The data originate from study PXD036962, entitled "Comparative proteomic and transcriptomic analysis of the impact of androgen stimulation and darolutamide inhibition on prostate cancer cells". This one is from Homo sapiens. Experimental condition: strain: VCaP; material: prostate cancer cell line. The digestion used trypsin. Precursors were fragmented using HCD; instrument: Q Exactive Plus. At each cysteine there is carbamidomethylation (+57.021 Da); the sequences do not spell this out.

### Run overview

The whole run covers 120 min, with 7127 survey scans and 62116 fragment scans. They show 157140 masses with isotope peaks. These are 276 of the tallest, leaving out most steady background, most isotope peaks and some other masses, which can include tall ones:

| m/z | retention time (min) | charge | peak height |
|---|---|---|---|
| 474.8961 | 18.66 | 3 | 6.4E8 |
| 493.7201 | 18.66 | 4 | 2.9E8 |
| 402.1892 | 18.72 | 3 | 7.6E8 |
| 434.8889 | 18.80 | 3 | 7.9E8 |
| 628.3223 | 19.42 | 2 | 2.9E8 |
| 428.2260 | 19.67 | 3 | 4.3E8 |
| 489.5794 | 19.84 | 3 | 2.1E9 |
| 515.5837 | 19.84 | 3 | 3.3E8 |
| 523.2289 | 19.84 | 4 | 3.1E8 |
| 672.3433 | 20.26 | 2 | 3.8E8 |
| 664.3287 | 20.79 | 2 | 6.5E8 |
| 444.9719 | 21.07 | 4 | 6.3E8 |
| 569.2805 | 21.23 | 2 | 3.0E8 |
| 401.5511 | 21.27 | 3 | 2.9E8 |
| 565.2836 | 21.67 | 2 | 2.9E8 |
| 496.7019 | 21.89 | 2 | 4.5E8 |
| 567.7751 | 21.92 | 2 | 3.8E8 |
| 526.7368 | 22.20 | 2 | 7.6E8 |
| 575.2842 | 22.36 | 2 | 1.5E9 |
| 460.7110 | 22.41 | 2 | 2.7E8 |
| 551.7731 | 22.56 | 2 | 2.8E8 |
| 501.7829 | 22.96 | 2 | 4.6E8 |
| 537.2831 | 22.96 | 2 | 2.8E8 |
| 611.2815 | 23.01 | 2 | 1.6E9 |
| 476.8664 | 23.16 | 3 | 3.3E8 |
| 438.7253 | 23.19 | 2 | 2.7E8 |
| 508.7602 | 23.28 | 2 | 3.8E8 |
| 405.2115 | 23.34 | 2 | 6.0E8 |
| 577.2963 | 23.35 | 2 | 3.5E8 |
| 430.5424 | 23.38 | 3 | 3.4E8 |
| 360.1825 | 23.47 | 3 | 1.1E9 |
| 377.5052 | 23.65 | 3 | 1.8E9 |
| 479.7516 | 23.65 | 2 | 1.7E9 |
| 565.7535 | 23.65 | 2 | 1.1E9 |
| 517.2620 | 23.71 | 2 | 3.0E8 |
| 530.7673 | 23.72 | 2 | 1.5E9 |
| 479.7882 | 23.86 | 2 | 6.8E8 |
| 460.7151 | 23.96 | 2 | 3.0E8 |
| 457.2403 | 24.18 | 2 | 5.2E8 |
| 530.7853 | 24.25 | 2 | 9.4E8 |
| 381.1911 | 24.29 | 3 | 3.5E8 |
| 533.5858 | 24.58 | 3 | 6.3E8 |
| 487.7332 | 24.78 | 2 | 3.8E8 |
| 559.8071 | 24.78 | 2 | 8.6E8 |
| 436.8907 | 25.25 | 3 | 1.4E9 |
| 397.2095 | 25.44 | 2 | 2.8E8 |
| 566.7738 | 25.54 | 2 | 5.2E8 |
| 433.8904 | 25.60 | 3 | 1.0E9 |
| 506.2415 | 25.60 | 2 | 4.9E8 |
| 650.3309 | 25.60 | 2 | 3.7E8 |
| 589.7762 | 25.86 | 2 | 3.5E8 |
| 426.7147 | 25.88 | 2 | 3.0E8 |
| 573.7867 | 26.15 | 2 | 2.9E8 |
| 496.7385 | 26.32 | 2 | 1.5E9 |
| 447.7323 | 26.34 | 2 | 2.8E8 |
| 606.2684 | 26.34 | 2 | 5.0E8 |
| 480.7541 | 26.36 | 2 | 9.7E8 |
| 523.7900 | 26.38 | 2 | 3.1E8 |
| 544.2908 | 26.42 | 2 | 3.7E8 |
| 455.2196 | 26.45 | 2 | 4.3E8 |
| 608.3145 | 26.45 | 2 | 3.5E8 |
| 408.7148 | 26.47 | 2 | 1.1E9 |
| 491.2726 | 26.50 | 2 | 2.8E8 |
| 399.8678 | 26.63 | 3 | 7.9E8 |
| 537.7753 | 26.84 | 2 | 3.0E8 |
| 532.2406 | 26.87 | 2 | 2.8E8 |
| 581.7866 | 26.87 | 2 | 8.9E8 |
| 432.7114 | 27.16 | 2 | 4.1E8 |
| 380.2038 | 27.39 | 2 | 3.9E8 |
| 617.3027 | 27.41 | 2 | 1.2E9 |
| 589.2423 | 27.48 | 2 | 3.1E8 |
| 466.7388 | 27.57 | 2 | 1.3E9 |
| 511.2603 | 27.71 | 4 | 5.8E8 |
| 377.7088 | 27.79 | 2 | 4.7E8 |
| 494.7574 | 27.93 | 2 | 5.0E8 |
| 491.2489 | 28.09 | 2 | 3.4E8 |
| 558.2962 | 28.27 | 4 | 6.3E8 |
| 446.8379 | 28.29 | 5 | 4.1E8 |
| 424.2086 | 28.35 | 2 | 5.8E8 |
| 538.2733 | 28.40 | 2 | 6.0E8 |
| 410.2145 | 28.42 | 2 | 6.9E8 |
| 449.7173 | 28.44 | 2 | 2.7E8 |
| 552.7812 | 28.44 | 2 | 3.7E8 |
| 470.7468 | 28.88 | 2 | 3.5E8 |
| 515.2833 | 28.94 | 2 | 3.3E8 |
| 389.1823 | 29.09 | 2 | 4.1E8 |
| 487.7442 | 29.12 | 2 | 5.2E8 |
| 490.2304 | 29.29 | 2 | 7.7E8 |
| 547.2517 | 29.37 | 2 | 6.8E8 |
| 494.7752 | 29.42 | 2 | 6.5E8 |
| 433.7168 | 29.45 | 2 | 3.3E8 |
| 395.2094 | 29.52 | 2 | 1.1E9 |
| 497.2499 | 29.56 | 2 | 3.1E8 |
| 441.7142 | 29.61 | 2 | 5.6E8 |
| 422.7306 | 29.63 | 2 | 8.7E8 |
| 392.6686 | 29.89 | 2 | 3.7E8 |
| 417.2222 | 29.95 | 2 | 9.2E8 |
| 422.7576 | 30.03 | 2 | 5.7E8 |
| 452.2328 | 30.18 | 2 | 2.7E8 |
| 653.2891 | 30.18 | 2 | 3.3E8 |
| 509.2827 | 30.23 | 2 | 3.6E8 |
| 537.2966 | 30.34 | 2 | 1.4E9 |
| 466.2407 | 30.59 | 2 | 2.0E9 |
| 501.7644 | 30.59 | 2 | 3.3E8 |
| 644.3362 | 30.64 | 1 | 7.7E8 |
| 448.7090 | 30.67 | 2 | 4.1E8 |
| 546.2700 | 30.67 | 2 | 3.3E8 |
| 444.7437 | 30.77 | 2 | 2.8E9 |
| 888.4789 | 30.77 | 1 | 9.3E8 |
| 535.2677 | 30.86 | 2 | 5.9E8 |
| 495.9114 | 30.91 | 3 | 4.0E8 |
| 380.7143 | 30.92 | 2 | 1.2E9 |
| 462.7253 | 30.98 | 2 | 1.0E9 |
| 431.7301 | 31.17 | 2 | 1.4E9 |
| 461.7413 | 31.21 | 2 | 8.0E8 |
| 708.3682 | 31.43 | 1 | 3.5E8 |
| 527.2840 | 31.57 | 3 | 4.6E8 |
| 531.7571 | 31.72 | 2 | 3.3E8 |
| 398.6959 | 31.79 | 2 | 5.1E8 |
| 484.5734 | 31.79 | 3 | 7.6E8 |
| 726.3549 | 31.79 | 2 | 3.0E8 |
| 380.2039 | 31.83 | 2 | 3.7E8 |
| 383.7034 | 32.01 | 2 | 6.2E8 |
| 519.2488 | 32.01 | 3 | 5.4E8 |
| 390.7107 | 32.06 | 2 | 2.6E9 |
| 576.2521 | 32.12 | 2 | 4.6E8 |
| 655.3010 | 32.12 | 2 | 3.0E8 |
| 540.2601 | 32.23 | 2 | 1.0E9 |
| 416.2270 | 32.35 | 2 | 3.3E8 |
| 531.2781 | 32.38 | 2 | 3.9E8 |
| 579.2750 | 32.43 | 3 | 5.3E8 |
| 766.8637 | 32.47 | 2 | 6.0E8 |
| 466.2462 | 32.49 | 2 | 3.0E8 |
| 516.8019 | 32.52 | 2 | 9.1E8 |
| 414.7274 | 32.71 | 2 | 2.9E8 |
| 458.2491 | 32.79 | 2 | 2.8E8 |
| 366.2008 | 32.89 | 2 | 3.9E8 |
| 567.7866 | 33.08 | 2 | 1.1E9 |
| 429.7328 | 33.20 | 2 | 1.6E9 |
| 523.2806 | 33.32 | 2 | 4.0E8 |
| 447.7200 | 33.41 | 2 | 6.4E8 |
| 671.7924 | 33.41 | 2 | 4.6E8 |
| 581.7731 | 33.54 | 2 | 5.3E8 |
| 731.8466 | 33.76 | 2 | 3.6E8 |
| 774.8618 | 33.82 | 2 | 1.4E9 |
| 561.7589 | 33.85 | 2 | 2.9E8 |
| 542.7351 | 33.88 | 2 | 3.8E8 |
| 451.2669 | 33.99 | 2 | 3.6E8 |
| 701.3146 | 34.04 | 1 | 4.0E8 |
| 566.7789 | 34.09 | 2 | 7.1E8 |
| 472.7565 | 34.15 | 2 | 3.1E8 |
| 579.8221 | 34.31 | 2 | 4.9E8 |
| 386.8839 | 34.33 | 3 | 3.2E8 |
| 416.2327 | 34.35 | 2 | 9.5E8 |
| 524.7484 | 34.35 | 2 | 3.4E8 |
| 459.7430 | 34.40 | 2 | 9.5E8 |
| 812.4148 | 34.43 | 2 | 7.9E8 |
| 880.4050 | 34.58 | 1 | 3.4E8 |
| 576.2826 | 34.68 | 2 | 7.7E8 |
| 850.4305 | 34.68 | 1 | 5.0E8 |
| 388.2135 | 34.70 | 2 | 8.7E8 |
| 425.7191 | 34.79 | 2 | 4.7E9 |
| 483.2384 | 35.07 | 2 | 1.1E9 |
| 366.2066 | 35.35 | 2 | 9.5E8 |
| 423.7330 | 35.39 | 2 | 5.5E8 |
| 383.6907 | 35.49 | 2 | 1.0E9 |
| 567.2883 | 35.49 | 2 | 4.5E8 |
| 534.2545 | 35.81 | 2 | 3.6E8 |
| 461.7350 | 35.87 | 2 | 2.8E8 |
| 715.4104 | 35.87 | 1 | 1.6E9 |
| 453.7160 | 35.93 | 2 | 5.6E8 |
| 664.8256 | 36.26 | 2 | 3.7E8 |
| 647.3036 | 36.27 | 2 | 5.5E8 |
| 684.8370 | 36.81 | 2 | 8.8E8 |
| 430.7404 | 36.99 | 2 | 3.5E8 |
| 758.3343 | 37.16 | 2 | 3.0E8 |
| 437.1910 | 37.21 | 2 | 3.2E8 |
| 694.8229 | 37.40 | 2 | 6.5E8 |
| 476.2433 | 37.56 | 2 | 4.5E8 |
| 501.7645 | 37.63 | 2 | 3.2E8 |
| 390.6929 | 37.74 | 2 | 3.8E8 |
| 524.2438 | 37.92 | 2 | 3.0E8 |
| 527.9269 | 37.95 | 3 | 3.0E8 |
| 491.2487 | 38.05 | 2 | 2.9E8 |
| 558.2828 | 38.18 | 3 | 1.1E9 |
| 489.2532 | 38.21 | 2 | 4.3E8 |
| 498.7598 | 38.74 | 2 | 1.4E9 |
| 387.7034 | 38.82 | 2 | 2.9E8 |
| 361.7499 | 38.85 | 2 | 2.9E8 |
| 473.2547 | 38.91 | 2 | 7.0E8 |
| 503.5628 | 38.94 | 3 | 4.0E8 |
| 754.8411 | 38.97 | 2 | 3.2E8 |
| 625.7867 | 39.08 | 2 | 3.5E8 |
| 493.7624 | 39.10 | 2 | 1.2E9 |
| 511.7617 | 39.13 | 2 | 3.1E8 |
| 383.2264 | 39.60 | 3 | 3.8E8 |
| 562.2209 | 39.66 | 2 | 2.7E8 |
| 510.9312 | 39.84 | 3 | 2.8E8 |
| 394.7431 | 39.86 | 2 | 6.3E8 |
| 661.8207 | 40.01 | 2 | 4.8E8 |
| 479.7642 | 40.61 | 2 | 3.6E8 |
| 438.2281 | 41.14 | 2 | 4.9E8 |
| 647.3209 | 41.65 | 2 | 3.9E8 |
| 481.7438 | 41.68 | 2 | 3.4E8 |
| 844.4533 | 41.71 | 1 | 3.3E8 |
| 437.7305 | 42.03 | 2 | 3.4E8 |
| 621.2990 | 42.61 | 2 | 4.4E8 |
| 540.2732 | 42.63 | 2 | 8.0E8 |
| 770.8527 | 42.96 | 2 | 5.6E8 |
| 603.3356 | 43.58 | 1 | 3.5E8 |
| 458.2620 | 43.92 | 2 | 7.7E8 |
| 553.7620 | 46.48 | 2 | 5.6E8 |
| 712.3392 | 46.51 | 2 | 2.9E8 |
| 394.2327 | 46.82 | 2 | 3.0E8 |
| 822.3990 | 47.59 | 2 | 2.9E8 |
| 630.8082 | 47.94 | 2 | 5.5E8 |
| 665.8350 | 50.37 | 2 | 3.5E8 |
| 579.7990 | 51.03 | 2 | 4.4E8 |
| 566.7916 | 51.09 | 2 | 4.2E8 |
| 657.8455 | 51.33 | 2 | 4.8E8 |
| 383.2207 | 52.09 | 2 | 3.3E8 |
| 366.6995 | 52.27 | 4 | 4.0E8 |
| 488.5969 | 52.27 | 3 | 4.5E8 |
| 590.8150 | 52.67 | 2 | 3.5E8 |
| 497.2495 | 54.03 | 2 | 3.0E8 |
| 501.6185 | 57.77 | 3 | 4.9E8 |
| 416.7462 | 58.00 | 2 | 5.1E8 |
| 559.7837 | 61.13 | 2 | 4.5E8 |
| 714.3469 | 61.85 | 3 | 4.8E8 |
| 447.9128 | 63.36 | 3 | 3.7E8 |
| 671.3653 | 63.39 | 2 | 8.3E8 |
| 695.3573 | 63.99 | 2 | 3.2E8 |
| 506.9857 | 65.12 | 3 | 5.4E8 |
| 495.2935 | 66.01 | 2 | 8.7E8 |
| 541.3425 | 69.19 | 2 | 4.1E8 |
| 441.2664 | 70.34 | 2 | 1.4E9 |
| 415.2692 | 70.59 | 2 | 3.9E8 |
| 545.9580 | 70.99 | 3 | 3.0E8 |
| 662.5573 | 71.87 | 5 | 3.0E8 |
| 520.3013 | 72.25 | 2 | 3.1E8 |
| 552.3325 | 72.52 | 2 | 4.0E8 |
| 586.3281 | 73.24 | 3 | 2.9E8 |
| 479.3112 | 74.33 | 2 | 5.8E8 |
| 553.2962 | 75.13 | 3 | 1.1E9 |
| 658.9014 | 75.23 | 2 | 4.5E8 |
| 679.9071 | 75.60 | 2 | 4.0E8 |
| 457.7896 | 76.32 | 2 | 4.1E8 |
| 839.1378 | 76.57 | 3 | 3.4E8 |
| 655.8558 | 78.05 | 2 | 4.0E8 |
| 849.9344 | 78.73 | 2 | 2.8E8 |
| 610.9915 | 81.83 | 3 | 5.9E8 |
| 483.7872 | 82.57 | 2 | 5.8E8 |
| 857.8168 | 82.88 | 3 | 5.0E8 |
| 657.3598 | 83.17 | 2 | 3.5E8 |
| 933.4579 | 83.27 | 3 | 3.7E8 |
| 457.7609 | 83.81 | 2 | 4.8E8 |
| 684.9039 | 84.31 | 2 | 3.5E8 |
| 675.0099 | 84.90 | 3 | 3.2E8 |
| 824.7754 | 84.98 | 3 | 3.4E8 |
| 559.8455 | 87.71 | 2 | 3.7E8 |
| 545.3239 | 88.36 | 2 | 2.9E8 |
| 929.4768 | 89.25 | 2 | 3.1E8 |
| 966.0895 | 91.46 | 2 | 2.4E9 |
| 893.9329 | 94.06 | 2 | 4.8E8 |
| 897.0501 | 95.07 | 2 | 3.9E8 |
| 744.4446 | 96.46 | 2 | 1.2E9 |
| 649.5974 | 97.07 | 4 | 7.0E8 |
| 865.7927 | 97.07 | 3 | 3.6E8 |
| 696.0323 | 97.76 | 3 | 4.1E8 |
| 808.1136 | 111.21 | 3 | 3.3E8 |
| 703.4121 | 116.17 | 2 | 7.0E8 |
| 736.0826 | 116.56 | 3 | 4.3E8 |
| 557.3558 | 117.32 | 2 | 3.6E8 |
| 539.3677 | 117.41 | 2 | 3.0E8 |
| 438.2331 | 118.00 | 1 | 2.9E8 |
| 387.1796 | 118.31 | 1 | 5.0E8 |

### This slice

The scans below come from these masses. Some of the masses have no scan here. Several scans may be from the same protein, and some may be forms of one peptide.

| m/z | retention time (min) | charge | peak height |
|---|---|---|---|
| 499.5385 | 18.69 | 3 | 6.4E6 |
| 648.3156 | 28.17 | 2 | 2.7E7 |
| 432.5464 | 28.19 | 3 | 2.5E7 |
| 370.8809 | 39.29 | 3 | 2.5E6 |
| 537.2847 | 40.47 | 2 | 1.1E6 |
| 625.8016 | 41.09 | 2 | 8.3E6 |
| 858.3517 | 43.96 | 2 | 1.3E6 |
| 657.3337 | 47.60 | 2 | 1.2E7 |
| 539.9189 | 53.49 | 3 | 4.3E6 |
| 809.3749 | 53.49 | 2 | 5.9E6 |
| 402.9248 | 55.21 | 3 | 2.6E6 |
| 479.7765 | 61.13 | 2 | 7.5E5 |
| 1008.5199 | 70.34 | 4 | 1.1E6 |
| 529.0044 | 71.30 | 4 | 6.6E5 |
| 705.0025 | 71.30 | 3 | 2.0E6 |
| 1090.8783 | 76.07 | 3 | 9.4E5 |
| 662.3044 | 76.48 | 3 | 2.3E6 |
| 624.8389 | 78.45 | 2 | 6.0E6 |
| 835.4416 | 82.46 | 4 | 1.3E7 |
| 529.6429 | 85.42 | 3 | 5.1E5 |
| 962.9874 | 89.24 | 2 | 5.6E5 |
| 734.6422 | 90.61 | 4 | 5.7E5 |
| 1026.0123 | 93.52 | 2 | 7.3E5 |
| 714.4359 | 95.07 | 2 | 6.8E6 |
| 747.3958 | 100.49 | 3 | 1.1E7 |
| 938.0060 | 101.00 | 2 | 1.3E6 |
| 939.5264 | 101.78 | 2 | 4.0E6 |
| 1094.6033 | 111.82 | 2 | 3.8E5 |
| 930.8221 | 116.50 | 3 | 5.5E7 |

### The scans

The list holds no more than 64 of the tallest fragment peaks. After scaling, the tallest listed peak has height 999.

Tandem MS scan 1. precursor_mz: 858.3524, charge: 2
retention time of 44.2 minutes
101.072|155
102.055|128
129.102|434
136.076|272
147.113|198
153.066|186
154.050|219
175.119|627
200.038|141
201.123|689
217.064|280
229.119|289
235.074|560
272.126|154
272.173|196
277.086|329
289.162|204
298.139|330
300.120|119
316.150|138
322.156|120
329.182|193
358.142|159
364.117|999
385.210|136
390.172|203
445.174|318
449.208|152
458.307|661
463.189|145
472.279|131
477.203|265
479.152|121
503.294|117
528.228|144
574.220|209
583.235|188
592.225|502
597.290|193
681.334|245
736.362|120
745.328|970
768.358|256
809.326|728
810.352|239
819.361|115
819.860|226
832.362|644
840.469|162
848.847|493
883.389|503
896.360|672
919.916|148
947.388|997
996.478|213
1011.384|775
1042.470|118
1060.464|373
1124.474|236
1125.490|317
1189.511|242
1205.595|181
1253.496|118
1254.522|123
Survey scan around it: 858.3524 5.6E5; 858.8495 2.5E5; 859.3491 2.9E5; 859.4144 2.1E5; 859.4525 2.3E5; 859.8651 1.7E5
Leading candidate: DISM[Oxidation]EIDSPENMM[Dioxidation]R (45%); alternatively DISM[Oxidation]EIDSPENM[Dioxidation]MR (40%)
The site of the modification is ambiguous.
Source protein: Coiled-coil domain-containing protein 6 (CCDC6, Q16204)
Peak annotations for the leading candidate: int. SM[Oxidation]E at 364.12, y8 at 1011.38, y6 at 809.33, a2 at 201.12, y7 at 896.36, y1 at 175.12, b5 at 592.23, b3-18 at 298.14, b4-18 at 445.17, b2 at 229.12, int. ISM[Oxidation]E at 477.20, y9 at 1124.47, b5-18 at 574.22, int. M[Oxidation]EI at 390.17, y4 at 583.24, b4 at 463.19, b5-64 at 528.23, b3 at 316.15, Imm-E at 102.06, int. DSP at 300.12, y10 at 1253.50

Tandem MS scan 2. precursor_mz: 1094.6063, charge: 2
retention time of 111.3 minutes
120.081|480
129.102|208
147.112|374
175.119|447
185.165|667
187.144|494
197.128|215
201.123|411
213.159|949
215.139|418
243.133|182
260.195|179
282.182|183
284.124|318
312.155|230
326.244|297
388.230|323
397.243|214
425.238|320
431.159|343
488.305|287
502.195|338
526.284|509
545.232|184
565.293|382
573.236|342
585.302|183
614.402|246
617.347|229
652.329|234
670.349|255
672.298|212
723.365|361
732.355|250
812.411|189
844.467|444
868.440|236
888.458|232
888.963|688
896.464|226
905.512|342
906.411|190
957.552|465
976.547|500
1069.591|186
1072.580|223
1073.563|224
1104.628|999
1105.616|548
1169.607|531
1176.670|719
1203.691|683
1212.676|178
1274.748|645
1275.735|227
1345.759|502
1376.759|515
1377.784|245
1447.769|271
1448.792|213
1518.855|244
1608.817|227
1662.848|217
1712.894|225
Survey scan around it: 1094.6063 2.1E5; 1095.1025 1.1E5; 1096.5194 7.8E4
Leading candidate: LVLSPADM[Oxidation]AAVFINLEDLIK (99%)
Source protein: Guanine nucleotide exchange factor VAV2 (VAV2, P52735)
Peak annotations: y9 at 1104.63, b2 at 213.16, y10 at 1203.69, a2 at 185.17, y11 at 1274.75, y12 at 1345.76, Imm-F at 120.08, y8 at 957.55, y7 at 844.47, y1 at 147.11, int. PADM[Oxidation] at 431.16, int. PADM[Oxidation]A at 502.20, int. PAD at 284.12, b3 at 326.24, y4 at 488.31, y16^2 at 888.46, y5 at 617.35, b9-18 at 896.46, int. VLSP at 397.24, y1-18 at 129.10, y2 at 260.20

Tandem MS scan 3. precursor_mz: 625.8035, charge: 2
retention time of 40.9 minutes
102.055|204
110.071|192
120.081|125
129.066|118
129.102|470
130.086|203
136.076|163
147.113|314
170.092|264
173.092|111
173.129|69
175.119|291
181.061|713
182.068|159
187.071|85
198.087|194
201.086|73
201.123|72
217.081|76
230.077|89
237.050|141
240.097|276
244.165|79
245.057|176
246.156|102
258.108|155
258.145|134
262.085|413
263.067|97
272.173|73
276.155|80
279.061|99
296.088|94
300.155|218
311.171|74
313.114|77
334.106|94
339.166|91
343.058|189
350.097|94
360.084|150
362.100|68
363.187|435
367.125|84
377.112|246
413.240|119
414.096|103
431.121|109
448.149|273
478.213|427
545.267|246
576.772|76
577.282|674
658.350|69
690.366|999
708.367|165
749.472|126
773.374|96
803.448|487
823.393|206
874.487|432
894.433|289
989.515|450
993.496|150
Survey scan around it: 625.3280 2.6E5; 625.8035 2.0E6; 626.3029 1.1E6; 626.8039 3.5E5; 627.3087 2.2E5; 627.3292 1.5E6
Leading candidate: NM[Oxidation]DAIIVDSEK (99%)
Source protein: Structural maintenance of chromosomes protein 1A (SMC1A, Q14683)
Peak annotations: y6 at 690.37, y5 at 577.28, y7 at 803.45, y1-18 at 129.10, y9 at 989.52, y3 at 363.19, y8 at 874.49, y4 at 478.21, b2 at 262.09, y1 at 147.11, b4 at 448.15, b3 at 377.11, int. DAI at 300.16, Imm-E at 102.06, y1-17 at 130.09, b2-64 at 198.09, b2-17 at 245.06, b3-17 at 360.08, y2-18 at 258.15, int. DAII at 413.24, b4-17 at 431.12, int. M[Oxidation]DA at 334.11, int. DA at 187.07, y2 at 276.16, b3-64 at 313.11, int. SE at 217.08

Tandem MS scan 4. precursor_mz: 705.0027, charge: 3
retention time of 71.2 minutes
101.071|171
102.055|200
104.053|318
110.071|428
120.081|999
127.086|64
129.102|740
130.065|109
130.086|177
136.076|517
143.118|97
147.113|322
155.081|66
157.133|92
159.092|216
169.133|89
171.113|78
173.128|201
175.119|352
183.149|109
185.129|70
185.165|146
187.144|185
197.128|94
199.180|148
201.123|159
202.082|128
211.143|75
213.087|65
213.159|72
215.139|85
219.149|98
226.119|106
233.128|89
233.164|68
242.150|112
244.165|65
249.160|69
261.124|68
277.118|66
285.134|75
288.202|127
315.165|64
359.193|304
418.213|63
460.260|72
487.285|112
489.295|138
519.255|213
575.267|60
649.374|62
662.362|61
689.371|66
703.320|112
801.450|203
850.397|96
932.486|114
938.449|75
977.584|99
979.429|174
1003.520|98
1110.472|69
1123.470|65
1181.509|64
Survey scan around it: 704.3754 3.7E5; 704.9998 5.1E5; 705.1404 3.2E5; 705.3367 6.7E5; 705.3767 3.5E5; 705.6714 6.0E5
Leading candidate: KWMEQFEMAMSNIKPDK (99%)
Source protein: Guanine nucleotide exchange factor VAV2 (VAV2, P52735)
Peak annotations: Imm-F at 120.08, y1-18 at 129.10, y1 at 147.11, Imm-M at 104.05, y3 at 359.19, Imm-W at 159.09, y7 at 801.45, Imm-E at 102.06, y1-17 at 130.09, b7 at 979.43, Imm-Q at 101.07, y8 at 932.49, b5 at 703.32, y4 at 487.29, y9 at 1003.52, b6 at 850.40, b8 at 1110.47, b9 at 1181.51, int. SNI at 315.17, b4 at 575.27

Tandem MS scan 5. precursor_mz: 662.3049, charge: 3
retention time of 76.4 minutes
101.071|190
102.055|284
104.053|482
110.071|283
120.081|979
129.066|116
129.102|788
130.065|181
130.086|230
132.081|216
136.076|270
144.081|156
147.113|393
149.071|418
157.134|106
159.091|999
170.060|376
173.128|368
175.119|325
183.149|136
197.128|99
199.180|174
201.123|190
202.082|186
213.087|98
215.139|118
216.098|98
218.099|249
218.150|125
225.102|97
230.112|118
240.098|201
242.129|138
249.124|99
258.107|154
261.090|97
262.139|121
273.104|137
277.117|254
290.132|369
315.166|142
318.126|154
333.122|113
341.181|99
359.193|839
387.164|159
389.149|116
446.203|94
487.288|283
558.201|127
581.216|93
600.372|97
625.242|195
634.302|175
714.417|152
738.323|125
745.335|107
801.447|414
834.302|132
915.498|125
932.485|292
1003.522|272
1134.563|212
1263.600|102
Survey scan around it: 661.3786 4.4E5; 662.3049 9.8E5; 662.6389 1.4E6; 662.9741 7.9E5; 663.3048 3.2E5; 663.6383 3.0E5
Compared with scan 4, this peptide measures about 128.09 Da lighter. Recurring here: scan 4's y1, y3, y4, y7, y8 and y9.
Leading candidate: WMEQFEMAMSNIKPDK (99%)
Source protein: Guanine nucleotide exchange factor VAV2 (VAV2, P52735)
Peak annotations: Imm-W at 159.09, Imm-F at 120.08, y3 at 359.19, y1-18 at 129.10, Imm-M at 104.05, y7 at 801.45, y1 at 147.11, a2 at 290.13, y8 at 932.49, Imm-E at 102.06, y4 at 487.29, y9 at 1003.52, int. FE at 277.12, y1-17 at 130.09, y10 at 1134.56, int. EQ-18 at 240.10, Imm-Q at 101.07, int. SN at 202.08, int. EQ at 258.11, b2 at 318.13, y6 at 714.42, int. SNI at 315.17, b4-17 at 558.20, y2 at 262.14, int. EQ-28 at 230.11, int. MEQ at 389.15, int. MSN at 333.12, y11 at 1263.60, y3-18 at 341.18, int. FE-28 at 249.12, int. PD at 213.09, y5 at 600.37, int. ME at 261.09, int. MSNI at 446.20

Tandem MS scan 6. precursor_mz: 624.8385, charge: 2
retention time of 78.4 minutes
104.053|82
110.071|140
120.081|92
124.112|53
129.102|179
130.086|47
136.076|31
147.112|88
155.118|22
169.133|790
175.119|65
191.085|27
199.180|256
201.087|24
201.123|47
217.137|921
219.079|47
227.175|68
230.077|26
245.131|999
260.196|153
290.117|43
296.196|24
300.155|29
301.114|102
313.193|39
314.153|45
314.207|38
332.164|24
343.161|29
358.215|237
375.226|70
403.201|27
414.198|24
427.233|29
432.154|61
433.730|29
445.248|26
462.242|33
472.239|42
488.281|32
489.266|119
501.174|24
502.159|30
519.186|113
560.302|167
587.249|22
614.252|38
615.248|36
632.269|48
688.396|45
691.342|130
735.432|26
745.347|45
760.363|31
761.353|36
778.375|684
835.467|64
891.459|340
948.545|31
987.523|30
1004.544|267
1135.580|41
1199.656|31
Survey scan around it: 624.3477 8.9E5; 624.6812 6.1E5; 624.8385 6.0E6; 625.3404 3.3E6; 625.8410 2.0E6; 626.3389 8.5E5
Leading candidate: LMLISMANDLK (99%)
Source protein: Dehydrogenase/reductase SDR family member 7 (DHRS7, Q9Y394)
Peak annotations: b2 at 245.13, a2 at 217.14, y7 at 778.38, y8 at 891.46, y9 at 1004.54, int. LI-28 at 199.18, b3 at 358.22, y1-18 at 129.10, y5 at 560.30, y2 at 260.20, y6 at 691.34, y4 at 489.27, int. AND at 301.11, y1 at 147.11, Imm-M at 104.05, y3 at 375.23, int. LI at 227.18, int. MAND at 432.15, int. IS at 201.12, y1-17 at 130.09, int. SM at 219.08, int. ISM-18 at 314.15, int. SMA at 290.12, y4-17 at 472.24, y10 at 1135.58, int. LIS at 314.21, y7-17 at 761.35, y7-18 at 760.36, y9-17 at 987.52, int. NDL at 343.16, int. SM-28 at 191.09, int. ISMA at 403.20, int. MLIS at 445.25, int. ND at 230.08, int. LIS-18 at 296.20, int. ISM at 332.16, int. ANDL at 414.20
Likely co-fragmented peptide: KAEVMLGHGLFSLLAER (3+), giving y1 at 175.12, y4 at 488.28, y6 at 688.40, y7 at 835.47, y8 at 948.55, y11 at 1199.66

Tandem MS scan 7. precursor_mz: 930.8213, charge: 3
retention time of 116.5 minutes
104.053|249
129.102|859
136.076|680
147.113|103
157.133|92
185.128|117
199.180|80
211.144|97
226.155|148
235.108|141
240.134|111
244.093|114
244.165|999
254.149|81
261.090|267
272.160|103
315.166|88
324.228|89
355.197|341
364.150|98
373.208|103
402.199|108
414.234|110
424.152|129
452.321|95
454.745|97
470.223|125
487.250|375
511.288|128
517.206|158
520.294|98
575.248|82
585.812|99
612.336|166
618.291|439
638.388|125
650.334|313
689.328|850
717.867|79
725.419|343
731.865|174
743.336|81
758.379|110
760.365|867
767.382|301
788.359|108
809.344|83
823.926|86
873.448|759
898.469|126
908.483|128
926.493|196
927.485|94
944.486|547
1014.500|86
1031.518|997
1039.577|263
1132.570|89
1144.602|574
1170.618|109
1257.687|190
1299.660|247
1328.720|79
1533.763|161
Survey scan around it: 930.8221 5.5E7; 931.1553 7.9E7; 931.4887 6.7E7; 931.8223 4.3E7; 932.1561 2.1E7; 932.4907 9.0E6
Leading candidate: SGEKPLLGGSLMEYAILSAIAAMNEPK (99%)
Source protein: Heterochromatin protein 1-binding protein 3 (HP1BP3, Q5SSJ5)
Peak annotations: y2 at 244.17, y10 at 1031.52, y7 at 760.37, y1-18 at 129.10, y6 at 689.33, y8 at 873.45, Imm-Y at 136.08, y11 at 1144.60, y9 at 944.49, y5 at 618.29, y4 at 487.25, b7 at 725.42, y3-18 at 355.20, b13^2 at 650.33, b15^2 at 767.38, int. ME at 261.09, b11 at 1039.58, Imm-M at 104.05, b13 at 1299.66, b10 at 926.49, y12 at 1257.69, b14^2 at 731.87, b6 at 612.34, b15 at 1533.76, y2-18 at 226.16, int. YA at 235.11, int. MEY at 424.15, b11-18^2 at 511.29, b10-18 at 908.48, y4-17 at 470.22, int. AI at 185.13, int. NE at 244.09, b15-18^2 at 758.38, b12 at 1170.62, b4 at 402.20, y3 at 373.21, y1 at 147.11, int. LSA at 272.16, b12^2 at 585.81, b11^2 at 520.29, int. EYA at 364.15, b10-18^2 at 454.75, int. PL at 211.14, int. KPLL at 452.32, int. AI-28 at 157.13, int. PLL at 324.23, int. GEK at 315.17, b16^2 at 823.93, y10-17 at 1014.50, int. LSA-18 at 254.15, y7-17 at 743.34, y13 at 1328.72

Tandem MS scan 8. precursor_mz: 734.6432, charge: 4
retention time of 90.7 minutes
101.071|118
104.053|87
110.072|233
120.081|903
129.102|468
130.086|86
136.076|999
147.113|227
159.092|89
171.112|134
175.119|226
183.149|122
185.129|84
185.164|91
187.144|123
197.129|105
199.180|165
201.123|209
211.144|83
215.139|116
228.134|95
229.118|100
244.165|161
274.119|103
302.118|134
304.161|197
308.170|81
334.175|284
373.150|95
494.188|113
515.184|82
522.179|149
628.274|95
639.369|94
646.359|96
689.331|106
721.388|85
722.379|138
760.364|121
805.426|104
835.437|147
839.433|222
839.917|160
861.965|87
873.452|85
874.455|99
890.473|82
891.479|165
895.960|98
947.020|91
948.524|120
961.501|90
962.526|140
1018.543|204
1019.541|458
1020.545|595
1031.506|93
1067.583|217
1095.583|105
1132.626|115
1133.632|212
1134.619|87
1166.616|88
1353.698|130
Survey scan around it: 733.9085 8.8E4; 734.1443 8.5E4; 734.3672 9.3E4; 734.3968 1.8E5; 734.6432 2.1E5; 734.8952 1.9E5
Leading candidate: KSGEKPLLGGSLM[Oxidation]EYAILSAIAAMNEPK selected as M+1 (90%)
Source protein: Heterochromatin protein 1-binding protein 3 (HP1BP3, Q5SSJ5)
Peak annotations: Imm-Y at 136.08, y1-18 at 129.10, y1 at 147.11, b16^2 at 839.43, y2 at 244.17, b14^2 at 722.38, y7 at 760.36, y6 at 689.33, y8 iso1 at 874.46, b17^2 at 895.96, int. LGG at 228.13, y10 at 1031.51, Imm-M at 104.05, y1-17 at 130.09, y8 at 873.45

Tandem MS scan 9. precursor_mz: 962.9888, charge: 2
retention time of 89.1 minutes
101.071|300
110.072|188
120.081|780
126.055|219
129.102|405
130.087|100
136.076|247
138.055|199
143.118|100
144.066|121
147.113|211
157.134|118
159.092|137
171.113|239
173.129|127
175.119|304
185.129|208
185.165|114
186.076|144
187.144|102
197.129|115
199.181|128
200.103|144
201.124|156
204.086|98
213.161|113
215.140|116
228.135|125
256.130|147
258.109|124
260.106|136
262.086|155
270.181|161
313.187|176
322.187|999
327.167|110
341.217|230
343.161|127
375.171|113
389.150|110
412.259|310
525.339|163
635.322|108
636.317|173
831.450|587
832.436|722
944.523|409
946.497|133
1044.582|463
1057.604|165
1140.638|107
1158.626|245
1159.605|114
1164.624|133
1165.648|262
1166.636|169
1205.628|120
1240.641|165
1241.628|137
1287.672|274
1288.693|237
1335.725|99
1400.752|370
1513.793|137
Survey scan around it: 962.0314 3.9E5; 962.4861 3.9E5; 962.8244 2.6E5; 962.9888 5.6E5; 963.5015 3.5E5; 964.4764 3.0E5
Leading candidate: LAMQ[Deamidated]EFM[Oxidation]ILPVGAANFR (40%); alternatively LAMQEFM[Oxidation]ILPVGAANFR selected as M+1 (5%)
Source protein: Alpha-enolase (ENO1, P06733), if the peptide is right
Peak annotations for the leading candidate: y2 at 322.19, Imm-F at 120.08, y8 at 831.45, y9 at 944.52, y1 at 175.12, b2 at 185.13, y10 at 1057.60, int. GAA at 200.10, int. VGA at 228.14, a2 at 157.13, y6 at 635.32

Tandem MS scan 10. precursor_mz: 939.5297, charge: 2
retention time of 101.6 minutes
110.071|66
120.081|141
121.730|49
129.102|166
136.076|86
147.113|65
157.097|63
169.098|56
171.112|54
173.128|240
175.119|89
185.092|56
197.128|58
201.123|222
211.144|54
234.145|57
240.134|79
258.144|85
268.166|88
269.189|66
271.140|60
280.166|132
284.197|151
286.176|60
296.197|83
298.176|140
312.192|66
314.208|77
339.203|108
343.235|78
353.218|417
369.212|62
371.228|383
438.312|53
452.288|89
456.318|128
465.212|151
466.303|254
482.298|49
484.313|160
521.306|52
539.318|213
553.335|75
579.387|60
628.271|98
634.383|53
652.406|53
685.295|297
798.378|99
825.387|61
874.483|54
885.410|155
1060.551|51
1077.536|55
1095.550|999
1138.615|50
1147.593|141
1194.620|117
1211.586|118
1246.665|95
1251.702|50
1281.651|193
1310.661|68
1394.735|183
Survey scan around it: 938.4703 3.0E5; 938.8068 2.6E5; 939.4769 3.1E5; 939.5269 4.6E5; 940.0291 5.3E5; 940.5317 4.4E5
Leading candidate: SILGIISVPLSIGYCASK (99%)
Source protein: Dehydrogenase/reductase SDR family member 7 (DHRS7, Q9Y394)
Peak annotations: y10 at 1095.55, b4-18 at 353.22, b4 at 371.23, y6 at 685.30, b5-18 at 466.30, a2 at 173.13, b2 at 201.12, y12 at 1281.65, y13 at 1394.74, y1-18 at 129.10, b5 at 484.31, y8 at 885.41, int. ILG at 284.20, y4 at 465.21, int. PLS at 298.18, int. PLS-18 at 280.17, a5 at 456.32, y11 at 1194.62, y7 at 798.38, y5 at 628.27, Imm-Y at 136.08, int. SIG at 258.14, b3-18 at 296.20, int. SIG-18 at 240.13, a4 at 343.24, b3 at 314.21, y1 at 147.11, b6-18 at 579.39, int. VP at 197.13, y2 at 234.15, y10-18 at 1077.54, int. PL at 211.14, int. LG at 171.11

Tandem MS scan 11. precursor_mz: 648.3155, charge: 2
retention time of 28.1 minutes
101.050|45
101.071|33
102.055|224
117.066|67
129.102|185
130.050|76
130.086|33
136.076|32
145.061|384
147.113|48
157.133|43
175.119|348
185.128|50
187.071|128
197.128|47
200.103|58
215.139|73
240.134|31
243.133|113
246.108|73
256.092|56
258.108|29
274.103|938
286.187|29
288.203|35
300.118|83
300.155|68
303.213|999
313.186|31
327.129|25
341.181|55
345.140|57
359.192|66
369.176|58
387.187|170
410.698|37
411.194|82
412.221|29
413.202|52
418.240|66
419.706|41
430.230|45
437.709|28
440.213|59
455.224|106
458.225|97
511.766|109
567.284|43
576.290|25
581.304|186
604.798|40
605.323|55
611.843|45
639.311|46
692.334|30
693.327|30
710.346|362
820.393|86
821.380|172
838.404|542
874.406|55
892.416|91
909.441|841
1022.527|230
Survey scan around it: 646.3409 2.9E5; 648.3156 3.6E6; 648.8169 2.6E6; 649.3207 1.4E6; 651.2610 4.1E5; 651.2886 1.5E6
Leading candidate: SGELAQEYDKR (99%)
Source protein: Structural maintenance of chromosomes protein 1A (SMC1A, Q14683)
Peak annotations: y2 at 303.21, b3 at 274.10, y7 at 909.44, y6 at 838.40, b2 at 145.06, y5 at 710.35, y1 at 175.12, y8 at 1022.53, Imm-E at 102.06, y4 at 581.30, y6-17 at 821.38, b4 at 387.19, int. GE at 187.07, int. EL at 243.13, y8^2 at 511.77, y7^2 at 455.22, b5 at 458.23, y7-17 at 892.42, y6-18 at 820.39, y6-17^2 at 411.19, a3 at 246.11, int. EL-28 at 215.14, int. GEL at 300.16, a2 at 117.07, a4 at 359.19, y3 at 418.24, b5-18 at 440.21, int. AQ at 200.10, b4-18 at 369.18, b3-18 at 256.09, int. LA at 185.13, precursor-18^2 at 639.31, a5 at 430.23, int. LA-28 at 157.13, y9-18^2 at 567.28, y6^2 at 419.71, y10^2 at 604.80, y6-18^2 at 410.70, Imm-Q at 101.07, Imm-Y at 136.08, int. LAQ at 313.19, y5-18 at 692.33, y2-17 at 286.19, int. QE at 258.11, y9^2 at 576.29

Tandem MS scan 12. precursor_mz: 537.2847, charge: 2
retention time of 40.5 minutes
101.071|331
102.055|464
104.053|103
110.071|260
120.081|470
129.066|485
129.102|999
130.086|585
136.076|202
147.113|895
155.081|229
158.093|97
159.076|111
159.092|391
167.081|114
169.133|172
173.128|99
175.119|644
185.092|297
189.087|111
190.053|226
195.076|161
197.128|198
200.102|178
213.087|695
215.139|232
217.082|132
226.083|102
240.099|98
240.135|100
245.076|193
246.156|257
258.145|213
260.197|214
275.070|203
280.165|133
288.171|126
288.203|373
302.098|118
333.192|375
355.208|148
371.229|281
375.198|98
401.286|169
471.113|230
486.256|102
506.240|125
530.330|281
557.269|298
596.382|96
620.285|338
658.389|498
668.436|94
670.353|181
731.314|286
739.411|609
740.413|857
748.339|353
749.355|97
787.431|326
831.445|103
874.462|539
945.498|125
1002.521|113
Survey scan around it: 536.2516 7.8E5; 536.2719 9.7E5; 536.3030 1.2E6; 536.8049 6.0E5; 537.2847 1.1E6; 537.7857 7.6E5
Leading candidate: AGASEQELLR (99%)
Source protein: Molybdenum cofactor biosynthesis protein 1 (MOCS1, Q9NZB8)
Peak annotations: y1 at 175.12, y7 at 874.46, y5 at 658.39, b2 at 129.07, Imm-E at 102.06, y2 at 288.20, a2 at 101.07, y6 at 787.43, y4 at 530.33, b3 at 200.10, y3 at 401.29, y8 at 945.50, y9 at 1002.52, y1-17 at 158.09

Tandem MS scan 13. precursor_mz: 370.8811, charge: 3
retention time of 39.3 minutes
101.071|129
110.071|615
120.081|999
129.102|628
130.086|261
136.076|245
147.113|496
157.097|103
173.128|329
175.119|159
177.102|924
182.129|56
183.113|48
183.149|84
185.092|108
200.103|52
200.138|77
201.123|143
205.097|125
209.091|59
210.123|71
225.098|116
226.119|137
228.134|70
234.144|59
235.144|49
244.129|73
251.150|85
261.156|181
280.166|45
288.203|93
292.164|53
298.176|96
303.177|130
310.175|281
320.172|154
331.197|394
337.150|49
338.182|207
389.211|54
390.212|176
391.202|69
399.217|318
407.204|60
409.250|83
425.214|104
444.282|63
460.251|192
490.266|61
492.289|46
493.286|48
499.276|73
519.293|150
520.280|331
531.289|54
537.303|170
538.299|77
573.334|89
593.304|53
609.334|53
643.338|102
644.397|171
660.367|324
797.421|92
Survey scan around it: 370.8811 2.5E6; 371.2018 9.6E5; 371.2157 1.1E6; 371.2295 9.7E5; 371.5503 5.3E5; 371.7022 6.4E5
Leading candidate: LSLHSIAQNK (99%)
Source protein: Guanine nucleotide exchange factor VAV2 (VAV2, P52735)
Peak annotations: y1-18 at 129.10, Imm-H at 110.07, y1 at 147.11, a2 at 173.13, y6 at 660.37, y7^2 at 399.22, y1-17 at 130.09, int. SLH at 338.18, y4 at 460.25, y2 at 261.16, y7-18^2 at 390.21, int. SLH-18 at 320.17, b2 at 201.12, Imm-Q at 101.07, int. SLHS at 425.21, y6-17 at 643.34, y7 at 797.42, y5 at 573.33, b5 at 538.30, y9^2 at 499.28, y2-17 at 244.13, y9-18^2 at 490.27, y3 at 389.21, b2-18 at 183.11

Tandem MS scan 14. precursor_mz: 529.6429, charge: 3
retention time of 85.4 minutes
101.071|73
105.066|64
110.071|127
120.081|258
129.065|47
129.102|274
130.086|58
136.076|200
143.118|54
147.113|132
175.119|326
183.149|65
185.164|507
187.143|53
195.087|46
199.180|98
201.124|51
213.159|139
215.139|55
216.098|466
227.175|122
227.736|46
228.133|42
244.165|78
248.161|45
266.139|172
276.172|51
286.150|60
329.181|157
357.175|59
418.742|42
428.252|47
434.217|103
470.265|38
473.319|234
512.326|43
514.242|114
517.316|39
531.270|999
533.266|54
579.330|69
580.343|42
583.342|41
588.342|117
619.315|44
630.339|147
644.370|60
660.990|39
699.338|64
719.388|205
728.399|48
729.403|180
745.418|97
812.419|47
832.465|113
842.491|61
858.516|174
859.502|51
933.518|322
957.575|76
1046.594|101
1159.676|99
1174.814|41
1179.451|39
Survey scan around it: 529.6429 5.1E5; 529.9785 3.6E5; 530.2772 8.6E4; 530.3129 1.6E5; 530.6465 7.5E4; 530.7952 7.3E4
Leading candidate: FKLQDLLVVPMQR (99%)
Source protein: Guanine nucleotide exchange factor VAV2 (VAV2, P52735)
Peak annotations: y4 at 531.27, y1 at 175.12, Imm-F at 120.08, y6 at 729.40, y4^2 at 266.14, y5 at 630.34, y4-17 at 514.24, y3 at 434.22, b6 at 745.42, b8 at 957.58, Imm-Q at 101.07, y7 at 842.49, y2-17 at 286.15, int. LQD at 357.18, b2 at 276.17, b6-17 at 728.40, b4 at 517.32

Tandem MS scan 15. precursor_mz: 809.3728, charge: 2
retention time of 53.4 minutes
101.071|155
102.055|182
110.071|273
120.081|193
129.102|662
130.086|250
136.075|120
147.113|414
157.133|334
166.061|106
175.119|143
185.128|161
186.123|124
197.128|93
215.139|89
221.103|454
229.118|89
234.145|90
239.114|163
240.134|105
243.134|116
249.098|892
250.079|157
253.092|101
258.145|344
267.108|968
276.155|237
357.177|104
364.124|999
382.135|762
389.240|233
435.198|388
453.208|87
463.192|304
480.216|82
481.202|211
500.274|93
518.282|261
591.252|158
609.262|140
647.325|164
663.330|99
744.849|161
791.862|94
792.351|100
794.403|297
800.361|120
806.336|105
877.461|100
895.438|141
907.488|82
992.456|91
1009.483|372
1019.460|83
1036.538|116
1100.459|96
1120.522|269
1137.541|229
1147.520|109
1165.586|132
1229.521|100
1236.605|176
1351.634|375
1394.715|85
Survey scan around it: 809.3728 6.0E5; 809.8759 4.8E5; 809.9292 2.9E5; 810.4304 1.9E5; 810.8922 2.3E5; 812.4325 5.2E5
Leading candidate: EHDVQNTFEELEK (99%)
Source protein: 3-oxoacyl-[acyl-carrier-protein] reductase (CBR4, Q8N4T8)
Peak annotations: b3-18 at 364.12, b2 at 267.11, b2-18 at 249.10, b3 at 382.14, y1-18 at 129.10, y1 at 147.11, y11 at 1351.63, y8 at 1009.48, y2-18 at 258.15, b4-18 at 463.19, Imm-H at 110.07, y9-17 at 1120.52, y4 at 518.28, y1-17 at 130.09, y2 at 276.16, y3 at 389.24, y9 at 1137.54, b4 at 481.20, Imm-F at 120.08, a1 at 102.06, y10 at 1236.61, y5 at 647.33, a2 at 239.11, y12^2 at 744.85, b5-18 at 591.25, Imm-Q at 101.07, y7 at 895.44, b5 at 609.26, precursor-18^2 at 800.36, int. EL at 243.13, b7-18 at 806.34, int. HD at 253.09, b9 at 1100.46, y4-18 at 500.27, y8-17 at 992.46, int. EL-28 at 215.14, a4 at 453.21, int. HDVQ at 480.22

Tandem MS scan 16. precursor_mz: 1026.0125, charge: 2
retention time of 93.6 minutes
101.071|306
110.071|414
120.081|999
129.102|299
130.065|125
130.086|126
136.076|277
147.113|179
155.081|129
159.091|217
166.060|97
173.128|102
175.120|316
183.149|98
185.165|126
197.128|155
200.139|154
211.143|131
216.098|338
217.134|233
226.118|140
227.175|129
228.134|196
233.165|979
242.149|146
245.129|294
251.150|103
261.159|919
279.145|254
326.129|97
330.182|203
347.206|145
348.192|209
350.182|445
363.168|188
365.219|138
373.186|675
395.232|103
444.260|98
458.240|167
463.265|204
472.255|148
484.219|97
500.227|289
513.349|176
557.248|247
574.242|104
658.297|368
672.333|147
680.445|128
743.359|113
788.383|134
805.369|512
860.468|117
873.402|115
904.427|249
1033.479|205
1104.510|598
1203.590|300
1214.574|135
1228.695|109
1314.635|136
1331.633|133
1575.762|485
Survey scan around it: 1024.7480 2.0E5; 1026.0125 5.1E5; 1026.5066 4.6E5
Leading candidate: not identified

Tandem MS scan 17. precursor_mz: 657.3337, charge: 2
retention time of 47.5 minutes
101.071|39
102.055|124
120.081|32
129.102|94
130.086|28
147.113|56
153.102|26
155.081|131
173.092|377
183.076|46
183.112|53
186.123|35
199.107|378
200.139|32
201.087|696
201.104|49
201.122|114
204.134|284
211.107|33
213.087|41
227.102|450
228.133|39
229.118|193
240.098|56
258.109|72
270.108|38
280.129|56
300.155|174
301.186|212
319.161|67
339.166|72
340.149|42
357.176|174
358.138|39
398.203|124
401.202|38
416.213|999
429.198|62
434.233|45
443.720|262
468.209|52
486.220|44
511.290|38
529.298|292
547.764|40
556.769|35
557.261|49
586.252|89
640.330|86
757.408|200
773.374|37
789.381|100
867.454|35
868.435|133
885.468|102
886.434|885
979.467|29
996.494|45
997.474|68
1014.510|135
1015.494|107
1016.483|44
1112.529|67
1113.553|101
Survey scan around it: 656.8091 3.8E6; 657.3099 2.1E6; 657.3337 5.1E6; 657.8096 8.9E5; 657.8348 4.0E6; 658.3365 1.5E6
Leading candidate: AEVEQVELPDGK (99%)
Source protein: RNA-binding protein 28 (RBM28, Q9NW13)
Peak annotations: y4 at 416.21, b2 at 201.09, a2 at 173.09, y5 at 529.30, y2 at 204.13, y7 at 757.41, int. EV at 229.12, b3 at 300.16, int. VEQ at 357.18, y9 at 1014.51, y8-17 at 868.44, Imm-E at 102.06, y4-18 at 398.20, int. EV-28 at 201.12, y8 at 885.47, y1-18 at 129.10, y6-18 at 640.33, int. VEQ-18 at 339.17, int. EQ at 258.11, y9-17 at 997.47, y3 at 319.16, b4 at 429.20, int. EQ-18 at 240.10, y1 at 147.11, b5 at 557.26, b2-18 at 183.08, y9-18 at 996.49, y8-18^2 at 434.23, int. EVEQ at 486.22, int. PD at 213.09, int. QV at 228.13, Imm-Q at 101.07, a4 at 401.20, y5-18 at 511.29, int. PDG at 270.11, y2-18 at 186.12, y8-18 at 867.45, int. EV-18 at 211.11, int. QV-28 at 200.14, y1-17 at 130.09
Likely co-fragmented peptide: EAPEPMELDGPK (2+), giving y3 at 301.19, y7 at 789.38, y8 at 886.43, y10 at 1112.53

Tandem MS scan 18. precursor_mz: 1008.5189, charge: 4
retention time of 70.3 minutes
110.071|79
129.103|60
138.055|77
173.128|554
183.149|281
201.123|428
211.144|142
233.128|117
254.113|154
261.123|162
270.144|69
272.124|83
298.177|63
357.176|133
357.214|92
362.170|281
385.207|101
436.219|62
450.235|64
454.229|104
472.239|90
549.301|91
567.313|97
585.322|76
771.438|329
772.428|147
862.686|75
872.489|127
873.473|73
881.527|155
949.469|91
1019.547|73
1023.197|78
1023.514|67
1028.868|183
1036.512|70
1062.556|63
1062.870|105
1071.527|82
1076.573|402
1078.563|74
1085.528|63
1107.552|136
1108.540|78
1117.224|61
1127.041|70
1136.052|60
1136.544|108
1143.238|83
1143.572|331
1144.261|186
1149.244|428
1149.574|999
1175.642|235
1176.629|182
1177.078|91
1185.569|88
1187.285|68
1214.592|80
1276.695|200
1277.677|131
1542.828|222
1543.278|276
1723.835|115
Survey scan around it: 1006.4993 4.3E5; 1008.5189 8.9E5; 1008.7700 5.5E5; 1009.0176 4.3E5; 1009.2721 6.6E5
Leading candidate: TVSSPIPYTPSPSSSRPISPGLSYASHTVGFTPPTSLTR selected as M+1 (15%); alternatively TVSSPIPYTPSPSSSR[Deamidated]PISPGLSYASHTVGFTPPTSLTR (10%)
A deamidated peptide is hard to tell from a heavier isotope of the unmodified one.
Source protein: Coiled-coil domain-containing protein 6 (CCDC6, Q16204), if the peptide is right
Peak annotations for the leading candidate: y33^3 iso1 at 1149.57, a2 at 173.13, b2 at 201.12, y33^3 at 1149.24, y10 at 1076.57, y7 at 771.44, int. PYT at 362.17, y11 at 1175.64, y12 at 1276.70, y30^3 at 1028.87, int. SSP-18 at 254.11, b4-18 at 357.18, y8 at 872.49, b17-18 at 1723.84, b5-18 at 454.23, int. SSPI at 385.21, b6-18 at 567.31, b5 at 472.24, int. SSP at 272.12, b36^3 at 1214.59, Imm-H at 110.07, b6 at 585.32, y9 at 1019.55, y20-17^2 at 1036.51, b3-18 at 270.14, y31^3 at 1062.56, int. SPI at 298.18

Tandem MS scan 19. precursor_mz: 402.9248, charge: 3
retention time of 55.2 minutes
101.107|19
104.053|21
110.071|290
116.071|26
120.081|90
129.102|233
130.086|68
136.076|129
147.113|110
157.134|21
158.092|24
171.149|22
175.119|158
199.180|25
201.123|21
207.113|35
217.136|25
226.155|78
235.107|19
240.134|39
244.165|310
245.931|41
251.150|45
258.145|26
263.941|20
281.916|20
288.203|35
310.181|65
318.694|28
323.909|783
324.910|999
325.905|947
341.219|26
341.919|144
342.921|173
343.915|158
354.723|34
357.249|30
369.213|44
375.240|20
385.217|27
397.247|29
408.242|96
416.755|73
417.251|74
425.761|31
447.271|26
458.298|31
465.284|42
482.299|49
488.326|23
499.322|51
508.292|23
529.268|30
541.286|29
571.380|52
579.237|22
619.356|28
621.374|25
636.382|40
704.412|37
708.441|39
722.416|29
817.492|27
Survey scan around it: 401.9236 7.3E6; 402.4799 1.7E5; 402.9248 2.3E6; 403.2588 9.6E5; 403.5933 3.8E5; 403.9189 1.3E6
Leading candidate: KGSLLHLTLPK (99%)
Source protein: Ubiquitin carboxyl-terminal hydrolase 19 (USP19, O94966)
Peak annotations: y2 at 244.17, Imm-H at 110.07, y1-18 at 129.10, y1 at 147.11, y2-18 at 226.16, b8-17^2 at 417.25, b8-18^2 at 416.76, y1-17 at 130.09, b6-17^2 at 310.18, y5 at 571.38, b5 at 499.32, b9^2 at 482.30, b4-17 at 369.21, int. LHLT at 465.28, b6 at 636.38, int. GSL-18 at 240.13, y6 at 708.44, y6^2 at 354.72, b8^2 at 425.76, y4 at 458.30, y3 at 357.25, precursor-17^3 at 397.25, b6-17 at 619.36, b6^2 at 318.69, y9^3 at 341.22, int. GSL at 258.15, b7^2 at 375.24, a1 at 101.11

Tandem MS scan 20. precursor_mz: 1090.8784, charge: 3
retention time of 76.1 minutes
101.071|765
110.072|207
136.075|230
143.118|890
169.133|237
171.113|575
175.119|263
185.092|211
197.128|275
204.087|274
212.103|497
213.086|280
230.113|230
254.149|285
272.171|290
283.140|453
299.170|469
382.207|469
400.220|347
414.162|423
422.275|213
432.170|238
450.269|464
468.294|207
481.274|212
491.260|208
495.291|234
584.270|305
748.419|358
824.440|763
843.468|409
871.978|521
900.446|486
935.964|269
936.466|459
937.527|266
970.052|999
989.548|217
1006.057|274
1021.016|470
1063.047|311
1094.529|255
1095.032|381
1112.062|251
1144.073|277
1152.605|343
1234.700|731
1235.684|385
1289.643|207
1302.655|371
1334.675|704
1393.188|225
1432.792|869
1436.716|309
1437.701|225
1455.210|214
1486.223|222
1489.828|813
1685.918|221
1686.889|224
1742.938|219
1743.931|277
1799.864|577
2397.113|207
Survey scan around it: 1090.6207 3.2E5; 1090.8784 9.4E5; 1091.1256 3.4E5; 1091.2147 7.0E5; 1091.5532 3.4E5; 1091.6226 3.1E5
Leading candidate: GIQTSDPNAVVM[Oxidation]GLAPEHFHYQILNQAFR selected as M+1 (99%)
Source protein: Haloacid dehalogenase-like hydrolase domain-containing protein 2 (HDHD2, Q9H0R4)
Peak annotations: a2 at 143.12, Imm-Q at 101.07, y23^2 at 1334.68, y14 at 1799.86, b2 at 171.11, y14^2 at 900.45, y17^2 at 1021.02, b3 at 299.17, b4-18 at 382.21, y15^2 iso1 at 936.47, int. PNA at 283.14, int. SDPN at 414.16, y18^2 iso1 at 1095.03, y6 at 748.42, b4 at 400.22, y9 at 1152.61, y11 at 1436.72, b6-18 at 584.27, y19^2 at 1144.07, y15^2 at 935.96, y1 at 175.12, y18^2 at 1094.53, int. QTSD at 432.17, Imm-Y at 136.08, y26^2 at 1486.22, y8 at 989.55, int. PNAVV at 481.27, Imm-H at 110.07

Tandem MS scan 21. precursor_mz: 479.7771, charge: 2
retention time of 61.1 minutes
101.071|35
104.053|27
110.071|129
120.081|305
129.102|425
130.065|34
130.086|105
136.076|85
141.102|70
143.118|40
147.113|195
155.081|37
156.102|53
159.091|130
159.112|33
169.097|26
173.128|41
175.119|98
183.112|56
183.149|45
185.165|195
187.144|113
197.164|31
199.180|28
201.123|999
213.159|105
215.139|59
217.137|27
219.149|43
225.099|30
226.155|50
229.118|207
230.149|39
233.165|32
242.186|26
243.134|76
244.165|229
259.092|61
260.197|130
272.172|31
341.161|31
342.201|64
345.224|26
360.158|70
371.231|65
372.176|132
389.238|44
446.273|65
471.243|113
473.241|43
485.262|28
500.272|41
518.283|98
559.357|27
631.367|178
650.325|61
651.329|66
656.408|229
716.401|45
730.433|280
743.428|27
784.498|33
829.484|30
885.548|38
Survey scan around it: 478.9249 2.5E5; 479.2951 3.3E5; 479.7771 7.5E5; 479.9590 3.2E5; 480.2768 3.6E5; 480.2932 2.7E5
Leading candidate: DIVLEEIK (99%)
Source protein: Molybdenum cofactor biosynthesis protein 1 (MOCS1, Q9NZB8)
Peak annotations: a2 at 201.12, y1-18 at 129.10, y6 at 730.43, b2 at 229.12, y1 at 147.11, y5 at 631.37, int. LEE at 372.18, y2 at 260.20, int. VLEE at 471.24, y1-17 at 130.09, y4 at 518.28, y3-18 at 371.23, int. VLE at 342.20, y3 at 389.24, y4-18 at 500.27, int. LEEI at 485.26, y2-18 at 242.19
Likely co-fragmented peptide: LVPGWTKPITIGR (3+), giving y1 at 175.12, b2 at 213.16, y3 at 345.22, y4 at 446.27, y5 at 559.36, y6 at 656.41, y7 at 784.50, y8 at 885.55

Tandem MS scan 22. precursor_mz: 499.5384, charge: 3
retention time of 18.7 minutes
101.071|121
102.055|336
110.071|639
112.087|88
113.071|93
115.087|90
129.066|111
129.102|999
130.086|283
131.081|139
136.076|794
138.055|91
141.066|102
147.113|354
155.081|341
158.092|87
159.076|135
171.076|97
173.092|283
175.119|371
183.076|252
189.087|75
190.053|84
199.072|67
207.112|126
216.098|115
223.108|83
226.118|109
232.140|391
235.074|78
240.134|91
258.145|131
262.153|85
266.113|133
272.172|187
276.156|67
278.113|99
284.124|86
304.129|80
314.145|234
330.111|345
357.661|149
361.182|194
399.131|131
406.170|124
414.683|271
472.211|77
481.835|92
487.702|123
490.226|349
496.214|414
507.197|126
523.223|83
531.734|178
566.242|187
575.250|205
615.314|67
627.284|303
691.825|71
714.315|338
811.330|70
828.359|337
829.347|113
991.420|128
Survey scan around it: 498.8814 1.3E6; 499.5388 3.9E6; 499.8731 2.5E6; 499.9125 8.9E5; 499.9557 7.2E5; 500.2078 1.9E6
Leading candidate: EAM[Oxidation]SAYNSHEEGR (90%)
Source protein: Glycogen debranching enzyme (AGL, P35573)
Peak annotations: Imm-Y at 136.08, Imm-H at 110.07, y8^2 at 496.21, y2 at 232.14, y1 at 175.12, y4 at 490.23, b3-18 at 330.11, y6 at 714.32, y7 at 828.36, a1 at 102.06, y5 at 627.28, a2 at 173.09, y7^2 at 414.68, b2-18 at 183.08, y5^2 at 314.15, y10^2 at 575.25, y3 at 361.18, y10-18^2 at 566.24, y9^2 at 531.73, y6^2 at 357.66, int. SA-28 at 131.08, int. SA at 159.08, y8 at 991.42, y7-17^2 at 406.17, y8-17^2 at 487.70, int. SA-18 at 141.07, int. YN at 278.11, Imm-R-17 at 112.09, y1-17 at 158.09, b3-64 at 284.12, y9-17^2 at 523.22, int. M[Oxidation]S at 235.07, y4-18 at 472.21, y7-17 at 811.33

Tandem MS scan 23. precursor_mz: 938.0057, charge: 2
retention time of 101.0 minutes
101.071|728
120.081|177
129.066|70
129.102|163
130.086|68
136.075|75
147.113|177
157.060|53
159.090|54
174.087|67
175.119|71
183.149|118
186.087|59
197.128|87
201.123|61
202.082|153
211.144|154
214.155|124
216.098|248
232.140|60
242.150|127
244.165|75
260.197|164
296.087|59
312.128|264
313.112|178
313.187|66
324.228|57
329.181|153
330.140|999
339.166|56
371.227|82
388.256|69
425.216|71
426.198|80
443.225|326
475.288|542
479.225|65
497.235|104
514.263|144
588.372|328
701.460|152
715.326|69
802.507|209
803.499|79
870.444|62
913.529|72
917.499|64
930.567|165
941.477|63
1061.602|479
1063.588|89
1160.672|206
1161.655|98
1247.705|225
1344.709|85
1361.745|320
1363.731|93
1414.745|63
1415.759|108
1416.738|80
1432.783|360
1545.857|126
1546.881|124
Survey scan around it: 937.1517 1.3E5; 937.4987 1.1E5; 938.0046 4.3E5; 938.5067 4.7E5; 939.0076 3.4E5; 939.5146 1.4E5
Leading candidate: NSQLANSVMQTLLSQLK (99%)
Source protein: Fanconi anemia group I protein (FANCI, Q9NVI1)
Peak annotations: b3 at 330.14, Imm-Q at 101.07, y4 at 475.29, y9 at 1061.60, y13 at 1432.78, y5 at 588.37, b4 at 443.23, y12 at 1361.75, b3-18 at 312.13, int. SQ at 216.10, y11 at 1247.71, y7 at 802.51, y10 at 1160.67, b3-17 at 313.11, y1 at 147.11, y8 at 930.57, y2 at 260.20, y1-18 at 129.10, b2 at 202.08, int. SQL at 329.18, y6 at 701.46, b5 at 514.26, int. QL at 242.15, y14 at 1545.86, int. QL-28 at 214.16, y13-17 at 1415.76, b5-17 at 497.24, y12-17 at 1344.71, y3-17 at 371.23, b4-17 at 426.20, y8-17 at 913.53, b4-18 at 425.22, y3 at 388.26, y1-17 at 130.09, a2 at 174.09, int. QLA at 313.19, int. LS at 201.12, int. AN at 186.09

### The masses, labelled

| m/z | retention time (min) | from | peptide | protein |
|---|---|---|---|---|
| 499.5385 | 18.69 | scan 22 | EAM[Oxidation]SAYNSHEEGR | AGL |
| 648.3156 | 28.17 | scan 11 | SGELAQEYDKR | SMC1A |
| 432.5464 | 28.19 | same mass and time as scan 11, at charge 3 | SGELAQEYDKR | SMC1A |
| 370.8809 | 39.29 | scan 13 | LSLHSIAQNK | VAV2 |
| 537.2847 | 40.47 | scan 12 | AGASEQELLR | MOCS1 |
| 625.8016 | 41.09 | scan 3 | NM[Oxidation]DAIIVDSEK | SMC1A |
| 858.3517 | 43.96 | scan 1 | DISM[Oxidation]EIDSPENMM[Dioxidation]R (site uncertain) | CCDC6 |
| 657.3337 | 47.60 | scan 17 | AEVEQVELPDGK | RBM28 |
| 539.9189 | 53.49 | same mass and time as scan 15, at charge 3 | EHDVQNTFEELEK | CBR4 |
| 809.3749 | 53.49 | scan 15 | EHDVQNTFEELEK | CBR4 |
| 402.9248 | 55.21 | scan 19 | KGSLLHLTLPK | USP19 |
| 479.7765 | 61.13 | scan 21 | DIVLEEIK | MOCS1 |
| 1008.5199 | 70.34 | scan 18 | TVSSPIPYTPSPSSSRPISPGLSYASHTVGFTPPTSLTR selected as M+1 (only a guess) | CCDC6, if the peptide is right |
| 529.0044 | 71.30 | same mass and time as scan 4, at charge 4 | KWMEQFEMAMSNIKPDK | VAV2 |
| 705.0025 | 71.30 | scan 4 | KWMEQFEMAMSNIKPDK | VAV2 |
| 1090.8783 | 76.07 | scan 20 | GIQTSDPNAVVM[Oxidation]GLAPEHFHYQILNQAFR selected as M+1 | HDHD2 |
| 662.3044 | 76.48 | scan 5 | WMEQFEMAMSNIKPDK | VAV2 |
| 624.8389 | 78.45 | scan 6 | LMLISMANDLK | DHRS7 |
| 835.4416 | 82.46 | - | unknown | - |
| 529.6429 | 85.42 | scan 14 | FKLQDLLVVPMQR | VAV2 |
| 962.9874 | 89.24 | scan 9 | LAMQ[Deamidated]EFM[Oxidation]ILPVGAANFR (only a guess) | ENO1, if the peptide is right |
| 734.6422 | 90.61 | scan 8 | KSGEKPLLGGSLM[Oxidation]EYAILSAIAAMNEPK selected as M+1 | HP1BP3 |
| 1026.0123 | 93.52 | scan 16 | unknown | - |
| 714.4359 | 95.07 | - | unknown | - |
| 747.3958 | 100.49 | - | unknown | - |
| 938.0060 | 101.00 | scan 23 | NSQLANSVMQTLLSQLK | FANCI |
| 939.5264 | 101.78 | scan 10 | SILGIISVPLSIGYCASK | DHRS7 |
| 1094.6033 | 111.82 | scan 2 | LVLSPADM[Oxidation]AAVFINLEDLIK | VAV2 |
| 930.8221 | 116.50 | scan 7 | SGEKPLLGGSLMEYAILSAIAAMNEPK | HP1BP3 |

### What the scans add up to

- Scans 2, 4, 5, 13 and 14: 5 peptides of Guanine nucleotide exchange factor VAV2 (VAV2, P52735). These scans cover residues 115-124, 230-249, 323-335 and 502-518 of its 878 residues.
- Scans 3 and 11: 2 peptides of Structural maintenance of chromosomes protein 1A (SMC1A, Q14683). These scans cover residues 161-171 and 541-551 of its 1233 residues.
- Scans 6 and 10: 2 peptides of Dehydrogenase/reductase SDR family member 7 (DHRS7, Q9Y394). These scans cover residues 190-207 and 272-282 of its 339 residues.
- Scans 7 and 8: 2 peptides of Heterochromatin protein 1-binding protein 3 (HP1BP3, Q5SSJ5). These scans cover residues 330-357 of its 553 residues.
- Scans 12 and 21: 2 peptides of Molybdenum cofactor biosynthesis protein 1 (MOCS1, Q9NZB8). These scans cover residues 344-353 and 614-621 of its 636 residues.